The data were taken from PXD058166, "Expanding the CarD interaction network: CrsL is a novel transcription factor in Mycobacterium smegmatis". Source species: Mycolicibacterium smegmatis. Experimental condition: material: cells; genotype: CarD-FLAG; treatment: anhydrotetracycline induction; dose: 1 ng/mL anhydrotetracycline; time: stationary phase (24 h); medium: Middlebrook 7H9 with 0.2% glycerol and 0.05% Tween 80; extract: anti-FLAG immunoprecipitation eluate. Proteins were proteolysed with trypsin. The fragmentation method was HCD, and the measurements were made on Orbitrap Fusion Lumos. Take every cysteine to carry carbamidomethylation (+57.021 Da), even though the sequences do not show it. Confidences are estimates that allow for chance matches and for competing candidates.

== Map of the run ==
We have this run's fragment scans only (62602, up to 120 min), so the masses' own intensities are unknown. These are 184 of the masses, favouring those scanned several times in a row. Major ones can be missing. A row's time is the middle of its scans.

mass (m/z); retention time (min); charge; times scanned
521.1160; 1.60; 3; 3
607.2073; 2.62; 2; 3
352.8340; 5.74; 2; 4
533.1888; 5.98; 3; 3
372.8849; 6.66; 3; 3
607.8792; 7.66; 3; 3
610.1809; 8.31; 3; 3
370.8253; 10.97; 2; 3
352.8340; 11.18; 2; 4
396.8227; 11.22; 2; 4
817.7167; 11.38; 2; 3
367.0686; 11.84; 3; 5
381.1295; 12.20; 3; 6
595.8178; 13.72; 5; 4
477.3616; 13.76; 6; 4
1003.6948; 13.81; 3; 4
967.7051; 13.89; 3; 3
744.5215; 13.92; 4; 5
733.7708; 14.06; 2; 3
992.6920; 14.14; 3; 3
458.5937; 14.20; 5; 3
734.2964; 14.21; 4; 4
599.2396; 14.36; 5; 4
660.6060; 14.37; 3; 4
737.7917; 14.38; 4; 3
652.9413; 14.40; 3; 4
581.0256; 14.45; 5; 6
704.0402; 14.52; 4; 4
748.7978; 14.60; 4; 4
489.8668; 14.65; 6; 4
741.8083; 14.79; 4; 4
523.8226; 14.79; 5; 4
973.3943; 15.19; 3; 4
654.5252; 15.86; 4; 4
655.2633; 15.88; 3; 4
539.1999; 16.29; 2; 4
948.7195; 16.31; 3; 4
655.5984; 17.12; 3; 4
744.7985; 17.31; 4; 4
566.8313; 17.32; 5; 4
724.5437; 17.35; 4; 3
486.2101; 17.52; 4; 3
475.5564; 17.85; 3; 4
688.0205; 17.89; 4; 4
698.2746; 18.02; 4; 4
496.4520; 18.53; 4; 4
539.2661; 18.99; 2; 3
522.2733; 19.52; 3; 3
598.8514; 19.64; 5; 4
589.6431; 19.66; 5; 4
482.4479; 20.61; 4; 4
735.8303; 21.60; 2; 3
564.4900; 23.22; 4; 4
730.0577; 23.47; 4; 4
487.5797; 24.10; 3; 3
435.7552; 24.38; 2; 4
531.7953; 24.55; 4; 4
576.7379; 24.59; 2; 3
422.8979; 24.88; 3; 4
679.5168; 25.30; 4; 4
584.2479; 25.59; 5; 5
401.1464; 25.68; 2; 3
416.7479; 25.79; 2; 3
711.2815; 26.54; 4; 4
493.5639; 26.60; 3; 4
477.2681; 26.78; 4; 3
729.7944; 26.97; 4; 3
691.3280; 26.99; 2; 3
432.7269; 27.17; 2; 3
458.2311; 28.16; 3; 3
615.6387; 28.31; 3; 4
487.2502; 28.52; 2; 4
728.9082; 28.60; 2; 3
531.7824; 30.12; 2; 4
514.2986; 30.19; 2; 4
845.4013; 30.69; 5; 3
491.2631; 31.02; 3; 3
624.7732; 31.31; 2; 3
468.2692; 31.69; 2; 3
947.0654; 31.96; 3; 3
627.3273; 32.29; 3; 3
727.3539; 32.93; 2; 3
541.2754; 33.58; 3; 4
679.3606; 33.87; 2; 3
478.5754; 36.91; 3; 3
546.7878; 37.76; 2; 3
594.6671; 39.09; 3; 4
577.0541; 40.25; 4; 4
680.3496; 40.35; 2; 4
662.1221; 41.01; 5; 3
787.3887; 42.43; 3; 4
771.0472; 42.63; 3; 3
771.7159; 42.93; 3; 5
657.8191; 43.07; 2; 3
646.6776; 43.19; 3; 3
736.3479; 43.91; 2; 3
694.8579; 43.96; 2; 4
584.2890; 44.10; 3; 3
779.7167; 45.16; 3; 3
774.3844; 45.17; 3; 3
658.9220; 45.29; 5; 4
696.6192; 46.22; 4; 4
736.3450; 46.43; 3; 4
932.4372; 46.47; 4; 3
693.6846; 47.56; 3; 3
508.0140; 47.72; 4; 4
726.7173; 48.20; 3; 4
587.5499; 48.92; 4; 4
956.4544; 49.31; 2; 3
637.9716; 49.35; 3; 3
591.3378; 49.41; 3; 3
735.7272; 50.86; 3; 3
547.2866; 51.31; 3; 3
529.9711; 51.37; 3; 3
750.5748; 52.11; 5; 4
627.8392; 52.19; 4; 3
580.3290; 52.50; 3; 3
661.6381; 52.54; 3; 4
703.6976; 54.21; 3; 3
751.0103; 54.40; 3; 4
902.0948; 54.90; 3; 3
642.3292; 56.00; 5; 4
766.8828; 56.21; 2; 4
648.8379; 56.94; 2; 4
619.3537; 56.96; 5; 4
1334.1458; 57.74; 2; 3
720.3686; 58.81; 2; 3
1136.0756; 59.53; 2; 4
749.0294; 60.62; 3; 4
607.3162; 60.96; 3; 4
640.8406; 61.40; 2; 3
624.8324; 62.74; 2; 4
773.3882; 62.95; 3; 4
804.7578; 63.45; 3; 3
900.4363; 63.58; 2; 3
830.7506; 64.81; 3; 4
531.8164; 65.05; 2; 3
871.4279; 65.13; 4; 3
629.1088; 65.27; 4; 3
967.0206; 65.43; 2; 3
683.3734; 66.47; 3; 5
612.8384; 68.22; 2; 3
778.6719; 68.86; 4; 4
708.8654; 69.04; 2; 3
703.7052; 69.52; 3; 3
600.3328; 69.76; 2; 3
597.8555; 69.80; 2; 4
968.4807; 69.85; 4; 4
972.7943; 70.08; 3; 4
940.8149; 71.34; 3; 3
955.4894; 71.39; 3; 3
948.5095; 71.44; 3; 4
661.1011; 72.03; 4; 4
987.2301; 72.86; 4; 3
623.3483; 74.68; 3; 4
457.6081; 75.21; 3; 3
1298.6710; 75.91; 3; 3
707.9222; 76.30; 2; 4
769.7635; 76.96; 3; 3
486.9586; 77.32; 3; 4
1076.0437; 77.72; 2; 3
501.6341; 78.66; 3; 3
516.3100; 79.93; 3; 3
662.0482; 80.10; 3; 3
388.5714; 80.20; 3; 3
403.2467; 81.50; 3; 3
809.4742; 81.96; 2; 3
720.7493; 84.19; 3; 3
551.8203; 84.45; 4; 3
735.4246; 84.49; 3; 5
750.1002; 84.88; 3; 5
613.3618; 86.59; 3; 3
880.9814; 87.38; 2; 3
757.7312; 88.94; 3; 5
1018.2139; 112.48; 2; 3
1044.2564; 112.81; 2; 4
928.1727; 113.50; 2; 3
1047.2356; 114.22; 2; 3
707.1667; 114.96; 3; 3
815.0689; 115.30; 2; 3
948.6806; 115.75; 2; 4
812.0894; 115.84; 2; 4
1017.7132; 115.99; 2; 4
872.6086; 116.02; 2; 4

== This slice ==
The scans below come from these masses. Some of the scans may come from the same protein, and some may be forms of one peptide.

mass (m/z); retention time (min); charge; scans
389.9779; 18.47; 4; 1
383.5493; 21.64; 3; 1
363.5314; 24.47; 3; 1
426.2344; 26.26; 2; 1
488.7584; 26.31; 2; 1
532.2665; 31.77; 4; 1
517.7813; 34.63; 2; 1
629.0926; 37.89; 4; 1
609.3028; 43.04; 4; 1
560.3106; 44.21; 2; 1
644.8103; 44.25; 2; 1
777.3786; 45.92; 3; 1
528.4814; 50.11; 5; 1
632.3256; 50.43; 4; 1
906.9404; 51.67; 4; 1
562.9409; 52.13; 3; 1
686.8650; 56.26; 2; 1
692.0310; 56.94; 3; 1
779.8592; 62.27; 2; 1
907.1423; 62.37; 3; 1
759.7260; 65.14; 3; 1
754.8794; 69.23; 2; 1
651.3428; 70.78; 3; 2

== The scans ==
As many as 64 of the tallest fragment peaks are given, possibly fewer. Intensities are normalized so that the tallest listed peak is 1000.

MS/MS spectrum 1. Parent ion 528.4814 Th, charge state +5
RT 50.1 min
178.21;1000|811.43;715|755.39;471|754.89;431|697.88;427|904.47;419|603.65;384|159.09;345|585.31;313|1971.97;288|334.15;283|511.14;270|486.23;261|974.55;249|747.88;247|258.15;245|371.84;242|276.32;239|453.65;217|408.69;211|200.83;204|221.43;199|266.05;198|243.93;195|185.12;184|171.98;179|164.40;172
Potential peptides:
1. LSGMPVVFWLDTERPHEVELRK | 0.90
Protein: Isocitrate dehydrogenase [NADP] (MSMEG_1654, A0QSZ3)
Peak identities: 754.89 (y12^2+) | 811.43 (y13^2+ +L) | 904.47 (y14^2+ +W) | 258.15 (b3 +LSG) | 486.23 (b5 +MP) | 585.31 (b6 +V) | 159.09 (W immonium) | 755.39 (y12^2+ 13C)

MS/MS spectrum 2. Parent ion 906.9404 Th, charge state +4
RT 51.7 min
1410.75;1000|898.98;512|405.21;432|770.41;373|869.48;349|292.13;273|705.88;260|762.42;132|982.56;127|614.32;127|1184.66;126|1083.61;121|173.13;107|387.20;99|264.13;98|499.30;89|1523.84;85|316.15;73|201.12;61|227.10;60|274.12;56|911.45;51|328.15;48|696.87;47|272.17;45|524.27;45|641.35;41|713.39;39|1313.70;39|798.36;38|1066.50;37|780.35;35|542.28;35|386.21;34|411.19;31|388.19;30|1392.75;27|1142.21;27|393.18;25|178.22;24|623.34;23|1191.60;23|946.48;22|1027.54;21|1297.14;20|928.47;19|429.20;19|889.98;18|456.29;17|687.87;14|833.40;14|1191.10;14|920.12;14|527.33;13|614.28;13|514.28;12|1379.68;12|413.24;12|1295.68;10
Potential peptides:
1. TVDIGGYYYPDPEKTSEVMRPSKTFNTTLESV | 0.60
2. something unlisted | 0.40
Protein: Isocitrate dehydrogenase [NADP] (MSMEG_1654, A0QSZ3), if the peptide is right
Peak identities: 1191.10 (y21^2+) | 1297.14 (y23^2+ +PD) | 1142.21 (y30^3+) | 201.12 (b2 +TV) | 316.15 (b3 +D) | 911.45 (y16-NH3^2+) | 173.13 (a2) | 1191.60 (y21^2+ 13C)

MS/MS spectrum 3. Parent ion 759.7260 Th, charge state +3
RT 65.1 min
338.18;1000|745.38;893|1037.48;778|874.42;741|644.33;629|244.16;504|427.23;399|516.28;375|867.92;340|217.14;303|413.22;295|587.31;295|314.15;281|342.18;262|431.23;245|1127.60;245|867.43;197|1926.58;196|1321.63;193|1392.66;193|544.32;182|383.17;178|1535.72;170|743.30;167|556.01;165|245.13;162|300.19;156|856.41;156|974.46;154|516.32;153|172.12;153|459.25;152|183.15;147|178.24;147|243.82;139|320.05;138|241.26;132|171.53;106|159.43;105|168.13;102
Potential peptides:
1. MLSIVPLMAGGGLYETGAGGSAPK | 0.98
Protein: Isocitrate dehydrogenase [NADP] (MSMEG_1654, A0QSZ3)
Peak identities: 244.16 (y2 +PK) | 459.25 (y5 +GSA) | 516.28 (y6 +G) | 587.31 (y7 +A) | 644.33 (y8 +G) | 745.38 (y9 +T) | 874.42 (y10 +E) | 1037.48 (y11 +Y) | 1321.63 (y15) | 1392.66 (y16 +A) | 867.43 (y19^2+ +PLM) | 245.13 (b2 +ML) | 544.32 (b5 +SIV) | 1127.60 (b12) | 856.41 (y10-H2O) | 314.15 (b3-H2O) | 427.23 (b4-H2O) | 217.14 (a2) | 516.32 (a5) | 300.19 (internal SIV) | 342.18 (internal PLM) | 413.22 (internal PLMA) | 867.92 (y19^2+ 13C)

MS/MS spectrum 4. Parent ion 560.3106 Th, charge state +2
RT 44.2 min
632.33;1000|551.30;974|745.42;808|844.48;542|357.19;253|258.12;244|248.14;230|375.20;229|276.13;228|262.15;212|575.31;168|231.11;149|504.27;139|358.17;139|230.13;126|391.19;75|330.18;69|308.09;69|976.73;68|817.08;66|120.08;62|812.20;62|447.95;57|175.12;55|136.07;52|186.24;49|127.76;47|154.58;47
Potential peptides:
1. QFVLGALESR | 0.99
Protein: D-amino acid aminohydrolase (MSMEI_5982, I7FMA8)
Peak identities: 175.12 (y1 +R) | 262.15 (y2 +S) | 391.19 (y3 +E) | 504.27 (y4 +L) | 575.31 (y5 +A) | 632.33 (y6 +G) | 745.42 (y7 +L) | 844.48 (y8 +V) | 276.13 (b2 +QF) | 375.20 (b3 +V) | 258.12 (b2-H2O) | 357.19 (b3-H2O) | 358.17 (b3-NH3) | 248.14 (a2) | 551.30 (precursor-H2O^2+) | 120.08 (F immonium)

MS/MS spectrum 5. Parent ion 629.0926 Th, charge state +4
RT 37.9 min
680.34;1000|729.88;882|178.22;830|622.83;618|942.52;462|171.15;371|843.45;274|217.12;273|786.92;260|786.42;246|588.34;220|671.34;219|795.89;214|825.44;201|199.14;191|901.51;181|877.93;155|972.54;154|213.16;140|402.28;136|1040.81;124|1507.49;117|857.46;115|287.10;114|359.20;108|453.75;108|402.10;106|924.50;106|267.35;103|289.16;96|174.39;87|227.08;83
Potential peptides:
1. VVVNKDSTVIVDGGGTAEAIADRVK | 0.90
Protein: Chaperonin GroEL 1 (groEL1, A0QSS4)
Peak identities: 402.28 (y3 +RVK) | 588.34 (y5 +AD) | 901.51 (y8 +EAI) | 972.54 (y9 +A) | 622.83 (y13^2+) | 680.34 (y14^2+ +D) | 729.88 (y15^2+ +V) | 786.42 (y16^2+ +I) | 199.14 (b2 +VV) | 843.45 (b8) | 942.52 (b9 +V) | 671.34 (y14-H2O^2+) | 825.44 (b8-H2O) | 171.15 (a2) | 213.16 (internal VI) | 287.10 (internal DGGG) | 786.92 (y16^2+ 13C)

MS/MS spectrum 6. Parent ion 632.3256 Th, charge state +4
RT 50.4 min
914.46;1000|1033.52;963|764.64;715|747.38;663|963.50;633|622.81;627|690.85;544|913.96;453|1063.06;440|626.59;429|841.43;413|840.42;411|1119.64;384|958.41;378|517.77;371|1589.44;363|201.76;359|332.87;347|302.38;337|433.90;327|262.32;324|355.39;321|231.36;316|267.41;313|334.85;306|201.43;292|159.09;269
Potential peptides:
1. LSGM[Oxidation]PVVFWLDTERPHEVELR | 0.90
Protein: Isocitrate dehydrogenase [NADP] (MSMEG_1654, A0QSZ3)
Peak identities: 690.85 (y11^2+) | 747.38 (y12^2+ +L) | 840.42 (y13^2+ +W) | 913.96 (y14^2+ +F) | 963.50 (y15^2+ +V) | 1033.52 (b9) | 159.09 (W immonium)

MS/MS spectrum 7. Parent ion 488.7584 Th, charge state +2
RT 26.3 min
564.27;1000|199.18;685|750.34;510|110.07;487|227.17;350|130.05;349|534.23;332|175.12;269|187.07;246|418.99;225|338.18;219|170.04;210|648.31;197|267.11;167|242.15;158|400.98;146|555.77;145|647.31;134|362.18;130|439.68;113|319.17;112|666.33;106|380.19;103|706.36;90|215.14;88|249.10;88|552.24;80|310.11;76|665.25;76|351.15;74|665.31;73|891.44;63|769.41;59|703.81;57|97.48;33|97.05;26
Potential peptides:
1. LLADPEYR | 0.90
Protein: D-amino acid aminohydrolase (MSMEI_5982, I7FMA8)
Peak identities: 175.12 (y1 +R) | 338.18 (y2 +Y) | 564.27 (y4 +PE) | 750.34 (y6 +AD) | 227.17 (b2 +LL) | 199.18 (a2) | 187.07 (internal AD)

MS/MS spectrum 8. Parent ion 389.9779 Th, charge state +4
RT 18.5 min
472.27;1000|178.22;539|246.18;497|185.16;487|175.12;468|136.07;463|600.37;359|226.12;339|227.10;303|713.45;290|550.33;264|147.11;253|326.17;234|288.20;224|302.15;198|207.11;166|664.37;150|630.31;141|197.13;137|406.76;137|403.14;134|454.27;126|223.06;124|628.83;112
Potential peptides:
1. TKSGEEIVLKPEVK | 0.99
Protein: Isocitrate dehydrogenase [NADP] (MSMEG_1654, A0QSZ3)
Peak identities: 147.11 (y1 +K) | 246.18 (y2 +V) | 472.27 (y4 +PE) | 600.37 (y5 +K) | 713.45 (y6 +L) | 406.76 (y7^2+ +V) | 664.37 (y12^2+) | 454.27 (y4-H2O) | 326.17 (internal PEV) | 403.14 (internal SGEE)

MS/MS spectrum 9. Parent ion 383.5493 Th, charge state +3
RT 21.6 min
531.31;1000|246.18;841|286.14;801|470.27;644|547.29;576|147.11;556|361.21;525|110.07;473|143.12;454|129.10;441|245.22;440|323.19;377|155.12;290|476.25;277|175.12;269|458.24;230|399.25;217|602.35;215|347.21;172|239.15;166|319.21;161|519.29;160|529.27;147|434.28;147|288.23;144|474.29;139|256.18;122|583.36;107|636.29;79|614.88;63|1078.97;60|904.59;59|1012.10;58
Potential peptides:
1. KFAEAAGIDVK | 0.99
Protein: Isocitrate dehydrogenase [NADP] (MSMEG_1654, A0QSZ3)
Peak identities: 147.11 (y1 +K) | 246.18 (y2 +V) | 361.21 (y3 +D) | 474.29 (y4 +I) | 531.31 (y5 +G) | 602.35 (y6 +A) | 347.21 (b3 +KFA) | 476.25 (b4 +E) | 547.29 (b5 +A) | 129.10 (y1-H2O) | 458.24 (b4-H2O) | 529.27 (b5-H2O) | 319.21 (a3) | 519.29 (a5) | 286.14 (internal GID)

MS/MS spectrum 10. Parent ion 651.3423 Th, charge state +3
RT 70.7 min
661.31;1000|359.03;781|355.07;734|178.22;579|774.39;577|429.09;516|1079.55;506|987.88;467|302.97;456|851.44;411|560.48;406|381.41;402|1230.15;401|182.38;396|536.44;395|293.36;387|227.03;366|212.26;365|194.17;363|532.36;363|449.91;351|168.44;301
Potential peptides:
1. GIHPLDAFLDVLVDNGEK | 0.60
2. something unlisted | 0.40
Protein: D-amino acid aminohydrolase (MSMEI_5982, I7FMA8), if the peptide is right
Peak identities: 661.31 (y6) | 774.39 (y7 +L) | 851.44 (b8) | 1079.55 (b10 +LD)

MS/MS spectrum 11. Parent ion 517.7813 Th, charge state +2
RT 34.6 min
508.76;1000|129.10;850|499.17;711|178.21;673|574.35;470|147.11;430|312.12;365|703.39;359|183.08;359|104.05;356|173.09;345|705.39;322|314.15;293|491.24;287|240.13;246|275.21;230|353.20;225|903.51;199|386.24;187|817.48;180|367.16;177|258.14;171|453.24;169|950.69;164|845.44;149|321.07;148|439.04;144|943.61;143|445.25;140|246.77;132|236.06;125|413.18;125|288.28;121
Potential peptides:
1. MSLLVSADAK | 0.99
Protein: D-amino acid aminohydrolase (MSMEI_5982, I7FMA8)
Peak identities: 147.11 (y1 +K) | 491.24 (y5) | 703.39 (y7 +LV) | 903.51 (y9 +SL) | 445.25 (b4) | 129.10 (y1-H2O) | 314.15 (b3-H2O) | 240.13 (internal VSA-H2O) | 258.14 (internal VSA) | 104.05 (M immonium)

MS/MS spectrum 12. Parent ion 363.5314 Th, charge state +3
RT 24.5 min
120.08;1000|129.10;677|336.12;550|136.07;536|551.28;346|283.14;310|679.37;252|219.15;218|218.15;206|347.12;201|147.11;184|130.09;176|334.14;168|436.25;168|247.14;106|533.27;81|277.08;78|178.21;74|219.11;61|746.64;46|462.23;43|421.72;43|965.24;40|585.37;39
Potential peptides:
1. VFYKDAFAK | 0.99
Protein: Isocitrate dehydrogenase [NADP] (MSMEG_1654, A0QSZ3)
Peak identities: 147.11 (y1 +K) | 218.15 (y2 +A) | 436.25 (y4 +AF) | 551.28 (y5 +D) | 679.37 (y6 +K) | 421.72 (y7^2+ +Y) | 247.14 (b2 +VF) | 129.10 (y1-H2O) | 130.09 (y1-NH3) | 533.27 (y5-H2O) | 219.15 (a2) | 219.11 (internal AF) | 334.14 (internal DAF) | 462.23 (internal KDAF) | 120.08 (F immonium) | 136.07 (Y immonium)

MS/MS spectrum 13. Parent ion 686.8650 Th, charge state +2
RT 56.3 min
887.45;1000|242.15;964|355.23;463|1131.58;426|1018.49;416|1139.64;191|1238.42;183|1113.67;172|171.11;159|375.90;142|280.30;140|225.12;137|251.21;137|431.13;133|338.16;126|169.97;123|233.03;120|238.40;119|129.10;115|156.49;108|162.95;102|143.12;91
Potential peptides:
1. IQIMPQVWAMR | 0.90
Protein: Isocitrate dehydrogenase [NADP] (MSMEG_1654, A0QSZ3)
Peak identities: 887.45 (y7) | 1018.49 (y8 +M) | 1131.58 (y9 +I) | 242.15 (b2 +IQ) | 355.23 (b3 +I) | 225.12 (b2-NH3)

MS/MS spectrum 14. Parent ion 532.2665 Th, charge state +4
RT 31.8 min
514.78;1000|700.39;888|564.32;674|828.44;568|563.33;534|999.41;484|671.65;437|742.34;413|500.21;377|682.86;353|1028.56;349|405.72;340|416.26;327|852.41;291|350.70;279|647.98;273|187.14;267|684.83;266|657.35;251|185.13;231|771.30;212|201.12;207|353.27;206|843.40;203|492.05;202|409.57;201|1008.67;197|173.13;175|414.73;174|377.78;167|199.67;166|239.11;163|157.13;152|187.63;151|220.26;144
Potential peptides:
1. IATHCTEADVSIQHFGLAR | 0.99
Protein: 4-hydroxy-2-oxovalerate aldolase 2 (bphI-2, A0R4S6)
Peak identities: 416.26 (y4) | 563.33 (y5 +F) | 700.39 (y6 +H) | 350.70 (y6^2+) | 828.44 (y7 +Q) | 414.73 (y7^2+) | 1028.56 (y9 +SI) | 514.78 (y9^2+) | 564.32 (y10^2+ +V) | 657.35 (y12^2+ +AD) | 852.41 (y15^2+ +CTE) | 647.98 (y17^3+ +TH) | 671.65 (y18^3+ +A) | 185.13 (b2 +IA) | 999.41 (b9) | 500.21 (b9^2+) | 843.40 (y15-H2O^2+) | 157.13 (a2) | 173.13 (internal SI-CO) | 201.12 (internal SI) | 239.11 (internal TH)

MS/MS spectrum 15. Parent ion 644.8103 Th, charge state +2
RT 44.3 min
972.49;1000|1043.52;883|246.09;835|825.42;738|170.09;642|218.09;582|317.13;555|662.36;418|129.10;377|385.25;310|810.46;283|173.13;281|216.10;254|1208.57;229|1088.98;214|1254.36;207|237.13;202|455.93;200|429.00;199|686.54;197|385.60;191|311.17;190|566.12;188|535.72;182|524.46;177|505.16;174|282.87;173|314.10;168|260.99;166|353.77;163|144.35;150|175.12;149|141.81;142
Potential peptides:
1. NMAFYNYPLR | 0.99
Protein: D-amino acid aminohydrolase (MSMEI_5982, I7FMA8)
Peak identities: 175.12 (y1 +R) | 385.25 (y3 +PL) | 662.36 (y5 +NY) | 825.42 (y6 +Y) | 972.49 (y7 +F) | 1043.52 (y8 +A) | 246.09 (b2 +NM) | 317.13 (b3 +A) | 218.09 (a2)

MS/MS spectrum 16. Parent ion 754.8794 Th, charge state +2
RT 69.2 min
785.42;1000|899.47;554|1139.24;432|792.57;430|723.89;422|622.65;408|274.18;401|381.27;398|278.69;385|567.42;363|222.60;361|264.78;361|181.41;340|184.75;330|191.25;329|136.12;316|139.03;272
Potential peptides:
1. SDIFFNPIWDVR | 0.90
Protein: 4-hydroxy-2-oxovalerate aldolase 2 (bphI-2, A0R4S6)
Peak identities: 274.18 (y2 +VR) | 785.42 (y6) | 899.47 (y7 +N)

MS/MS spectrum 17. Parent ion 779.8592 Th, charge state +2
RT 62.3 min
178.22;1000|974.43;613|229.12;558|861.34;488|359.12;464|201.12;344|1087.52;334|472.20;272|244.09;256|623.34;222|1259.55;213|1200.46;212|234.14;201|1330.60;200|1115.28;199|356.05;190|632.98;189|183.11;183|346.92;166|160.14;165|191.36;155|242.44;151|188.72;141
Potential peptides:
1. LDAGDIIDSMYMSK | 0.90
Protein: Isocitrate dehydrogenase [NADP] (MSMEG_1654, A0QSZ3)
Peak identities: 234.14 (y2 +SK) | 861.34 (y7) | 974.43 (y8 +I) | 1087.52 (y9 +I) | 1259.55 (y11 +GD) | 1330.60 (y12 +A) | 229.12 (b2 +LD) | 472.20 (b5 +AGD) | 201.12 (a2) | 244.09 (internal DAG) | 359.12 (internal DAGD)

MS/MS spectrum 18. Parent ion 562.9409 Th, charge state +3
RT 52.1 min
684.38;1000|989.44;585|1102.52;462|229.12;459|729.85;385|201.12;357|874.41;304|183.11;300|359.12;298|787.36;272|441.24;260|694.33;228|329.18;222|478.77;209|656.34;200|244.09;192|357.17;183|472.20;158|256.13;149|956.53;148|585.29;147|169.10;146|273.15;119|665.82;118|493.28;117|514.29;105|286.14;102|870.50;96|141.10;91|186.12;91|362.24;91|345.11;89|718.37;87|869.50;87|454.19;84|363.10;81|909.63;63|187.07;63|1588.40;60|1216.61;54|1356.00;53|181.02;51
Against scan 17, the neutral mass is about 128.10 Da heavier. Shared peaks include scan 17's b2 and b5. Shifted by that mass: scan 17's y2 to 362.24 (y3 here), y7 to 989.44 (y8 here), y8 to 1102.52 (y9 here).
Potential peptides:
1. LDAGDIIDSMYMSKK | 0.99
Protein: Isocitrate dehydrogenase [NADP] (MSMEG_1654, A0QSZ3)
Peak identities: 362.24 (y3 +SKK) | 493.28 (y4 +M) | 656.34 (y5 +Y) | 874.41 (y7 +SM) | 989.44 (y8 +D) | 1102.52 (y9 +I) | 665.82 (y11^2+ +DI) | 694.33 (y12^2+ +G) | 729.85 (y13^2+ +A) | 787.36 (y14^2+ +D) | 229.12 (b2 +LD) | 357.17 (b4 +AG) | 472.20 (b5 +D) | 585.29 (b6 +I) | 454.19 (b5-H2O) | 201.12 (a2) | 329.18 (a4) | 187.07 (internal DA) | 244.09 (internal DAG) | 286.14 (internal GDI) | 359.12 (internal DAGD)

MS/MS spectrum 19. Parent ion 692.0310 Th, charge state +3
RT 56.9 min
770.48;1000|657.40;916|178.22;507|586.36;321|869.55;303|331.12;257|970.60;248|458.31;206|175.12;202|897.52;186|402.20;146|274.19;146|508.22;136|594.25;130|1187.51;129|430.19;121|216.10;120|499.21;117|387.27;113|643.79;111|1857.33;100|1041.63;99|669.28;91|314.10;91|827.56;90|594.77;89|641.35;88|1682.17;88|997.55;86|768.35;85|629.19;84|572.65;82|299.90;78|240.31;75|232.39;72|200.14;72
Potential peptides:
1. TNDVAGDGTTTATVLAQALVR | 0.99
Protein: Chaperonin GroEL 1 (groEL1, A0QSS4)
Peak identities: 175.12 (y1 +R) | 274.19 (y2 +V) | 387.27 (y3 +L) | 458.31 (y4 +A) | 586.36 (y5 +Q) | 657.40 (y6 +A) | 770.48 (y7 +L) | 869.55 (y8 +V) | 970.60 (y9 +T) | 1041.63 (y10 +A) | 216.10 (b2 +TN) | 331.12 (b3 +D) | 430.19 (b4 +V) | 314.10 (b3-NH3) | 1187.51 (b13-H2O) | 402.20 (a4)

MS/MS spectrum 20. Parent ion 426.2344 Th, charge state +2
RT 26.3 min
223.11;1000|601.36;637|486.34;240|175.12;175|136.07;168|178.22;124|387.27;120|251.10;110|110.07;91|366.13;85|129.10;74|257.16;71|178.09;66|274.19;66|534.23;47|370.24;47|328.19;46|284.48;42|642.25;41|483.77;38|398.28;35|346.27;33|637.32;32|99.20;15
Potential peptides:
1. SYDVIVR | 0.99
Protein: D-amino acid aminohydrolase (MSMEI_5982, I7FMA8)
Peak identities: 175.12 (y1 +R) | 274.19 (y2 +V) | 387.27 (y3 +I) | 486.34 (y4 +V) | 601.36 (y5 +D) | 251.10 (b2 +SY) | 366.13 (b3 +D) | 257.16 (y2-NH3) | 370.24 (y3-NH3) | 223.11 (a2) | 328.19 (internal DVI) | 136.07 (Y immonium)

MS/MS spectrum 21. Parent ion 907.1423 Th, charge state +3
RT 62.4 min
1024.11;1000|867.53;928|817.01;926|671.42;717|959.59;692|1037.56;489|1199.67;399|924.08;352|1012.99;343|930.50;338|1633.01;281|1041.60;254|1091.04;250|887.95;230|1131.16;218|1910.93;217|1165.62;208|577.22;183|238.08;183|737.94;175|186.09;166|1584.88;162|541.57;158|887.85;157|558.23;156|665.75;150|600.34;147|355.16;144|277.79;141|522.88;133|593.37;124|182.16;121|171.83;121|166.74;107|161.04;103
Potential peptides:
1. GQGFNAATLEFGDLVSAGVVDPAKVTR | 0.90
Protein: Chaperonin GroEL 1 (groEL1, A0QSS4)
Peak identities: 671.42 (y6) | 1041.60 (y10) | 1199.67 (y12 +SA) | 600.34 (y12^2+) | 930.50 (y18^2+) | 1037.56 (y20^2+ +TL) | 1165.62 (y23^2+ +NAA) | 186.09 (b2 +GQ) | 558.23 (b6-NH3)

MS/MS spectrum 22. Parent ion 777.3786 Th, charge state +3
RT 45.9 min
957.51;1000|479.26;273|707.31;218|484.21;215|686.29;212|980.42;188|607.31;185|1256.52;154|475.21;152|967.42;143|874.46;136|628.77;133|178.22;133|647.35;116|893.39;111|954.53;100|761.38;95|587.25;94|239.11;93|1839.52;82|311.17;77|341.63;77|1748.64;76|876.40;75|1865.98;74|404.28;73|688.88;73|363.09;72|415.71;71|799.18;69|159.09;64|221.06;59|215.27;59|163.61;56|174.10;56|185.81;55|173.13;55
Potential peptides:
1. THGQFDPTTMGTVPNVGLMAQK | 0.60
2. something unlisted | 0.40
Protein: Isocitrate dehydrogenase [NADP] (MSMEG_1654, A0QSZ3), if the peptide is right
Peak identities: 647.35 (y6) | 957.51 (y9 +PNV) | 479.26 (y9^2+) | 239.11 (b2 +TH) | 686.29 (b6) | 587.25 (b11^2+) | 967.42 (b9-H2O) | 484.21 (b9-H2O^2+) | 1256.52 (b12-H2O) | 628.77 (b12-H2O^2+) | 311.17 (internal VPN)

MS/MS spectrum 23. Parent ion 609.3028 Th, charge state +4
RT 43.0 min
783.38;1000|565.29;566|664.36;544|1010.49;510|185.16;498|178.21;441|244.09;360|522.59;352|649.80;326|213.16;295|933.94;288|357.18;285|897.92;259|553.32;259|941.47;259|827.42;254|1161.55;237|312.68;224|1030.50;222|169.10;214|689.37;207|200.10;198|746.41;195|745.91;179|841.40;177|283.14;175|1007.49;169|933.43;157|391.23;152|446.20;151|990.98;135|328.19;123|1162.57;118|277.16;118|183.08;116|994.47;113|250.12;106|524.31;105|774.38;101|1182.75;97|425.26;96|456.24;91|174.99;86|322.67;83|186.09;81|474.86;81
Potential peptides:
1. VLDQLANDPAVHMGFSDAGAHLR | 0.99
Protein: D-amino acid aminohydrolase (MSMEI_5982, I7FMA8)
Peak identities: 425.26 (y3 +HLR) | 553.32 (y5 +GA) | 277.16 (y5^2+) | 312.68 (y6^2+ +A) | 1030.50 (y10) | 1161.55 (y11 +M) | 649.80 (y12^2+ +H) | 783.38 (y15^2+ +PAV) | 522.59 (y15^3+) | 897.92 (y17^2+ +ND) | 933.43 (y18^2+ +A) | 213.16 (b2 +VL) | 328.19 (b3 +D) | 456.24 (b4 +Q) | 774.38 (y15-H2O^2+) | 185.16 (a2) | 169.10 (internal PA) | 186.09 (internal AN) | 200.10 (internal AGA) | 244.09 (internal DQ) | 357.18 (internal LDQ) | 933.94 (y18^2+ 13C)

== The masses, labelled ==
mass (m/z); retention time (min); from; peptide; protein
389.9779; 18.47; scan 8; TKSGEEIVLKPEVK; Isocitrate dehydrogenase [NADP] (A0QSZ3)
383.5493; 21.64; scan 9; KFAEAAGIDVK; Isocitrate dehydrogenase [NADP] (A0QSZ3)
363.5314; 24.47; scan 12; VFYKDAFAK; Isocitrate dehydrogenase [NADP] (A0QSZ3)
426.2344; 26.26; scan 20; SYDVIVR; D-amino acid aminohydrolase (I7FMA8)
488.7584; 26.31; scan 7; LLADPEYR; D-amino acid aminohydrolase (I7FMA8)
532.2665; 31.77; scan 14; IATHCTEADVSIQHFGLAR; bphI-2
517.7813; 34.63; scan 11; MSLLVSADAK; D-amino acid aminohydrolase (I7FMA8)
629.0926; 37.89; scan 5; VVVNKDSTVIVDGGGTAEAIADRVK; groEL1
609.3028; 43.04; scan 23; VLDQLANDPAVHMGFSDAGAHLR; D-amino acid aminohydrolase (I7FMA8)
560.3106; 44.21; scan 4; QFVLGALESR; D-amino acid aminohydrolase (I7FMA8)
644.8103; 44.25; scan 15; NMAFYNYPLR; D-amino acid aminohydrolase (I7FMA8)
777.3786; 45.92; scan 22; THGQFDPTTMGTVPNVGLMAQK (uncertain); Isocitrate dehydrogenase [NADP] (A0QSZ3), if the peptide is right
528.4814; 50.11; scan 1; LSGMPVVFWLDTERPHEVELRK; Isocitrate dehydrogenase [NADP] (A0QSZ3)
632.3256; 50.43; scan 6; LSGM[Oxidation]PVVFWLDTERPHEVELR; Isocitrate dehydrogenase [NADP] (A0QSZ3)
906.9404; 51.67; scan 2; TVDIGGYYYPDPEKTSEVMRPSKTFNTTLESV (uncertain); Isocitrate dehydrogenase [NADP] (A0QSZ3), if the peptide is right
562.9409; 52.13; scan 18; LDAGDIIDSMYMSKK; Isocitrate dehydrogenase [NADP] (A0QSZ3)
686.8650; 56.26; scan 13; IQIMPQVWAMR; Isocitrate dehydrogenase [NADP] (A0QSZ3)
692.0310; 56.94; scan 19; TNDVAGDGTTTATVLAQALVR; groEL1
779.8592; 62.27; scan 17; LDAGDIIDSMYMSK; Isocitrate dehydrogenase [NADP] (A0QSZ3)
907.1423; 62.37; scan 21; GQGFNAATLEFGDLVSAGVVDPAKVTR; groEL1
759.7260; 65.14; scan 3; MLSIVPLMAGGGLYETGAGGSAPK; Isocitrate dehydrogenase [NADP] (A0QSZ3)
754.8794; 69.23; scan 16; SDIFFNPIWDVR; bphI-2
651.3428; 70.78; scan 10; GIHPLDAFLDVLVDNGEK (uncertain); D-amino acid aminohydrolase (I7FMA8), if the peptide is right

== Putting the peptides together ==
- Scans 1, 3, 6, 8, 9, 12, 13, 17 and 18: 9 peptides of Isocitrate dehydrogenase [NADP] (MSMEG_1654, A0QSZ3). These scans cover residues 30-40, 204-232, 275-283, 482-503, 519-529 and 568-591 of its 743 residues. Scans 2 and 22 may belong here too.
- Scans 4, 7, 11, 15, 20 and 23: 6 peptides of D-amino acid aminohydrolase (MSMEI_5982, I7FMA8). These scans cover residues 2-8, 118-127, 273-282, 348-355 and 434-466 of its 593 residues. Scan 10 may belong here too.
- Scans 5, 19 and 21: 3 peptides of Chaperonin GroEL 1 (groEL1, A0QSS4). These scans cover residues 80-100, 321-345 and 474-500 of its 540 residues.
- Scans 14 and 16: 2 peptides of 4-hydroxy-2-oxovalerate aldolase 2 (bphI-2, A0R4S6). These scans cover residues 2-13 and 115-133 of its 349 residues.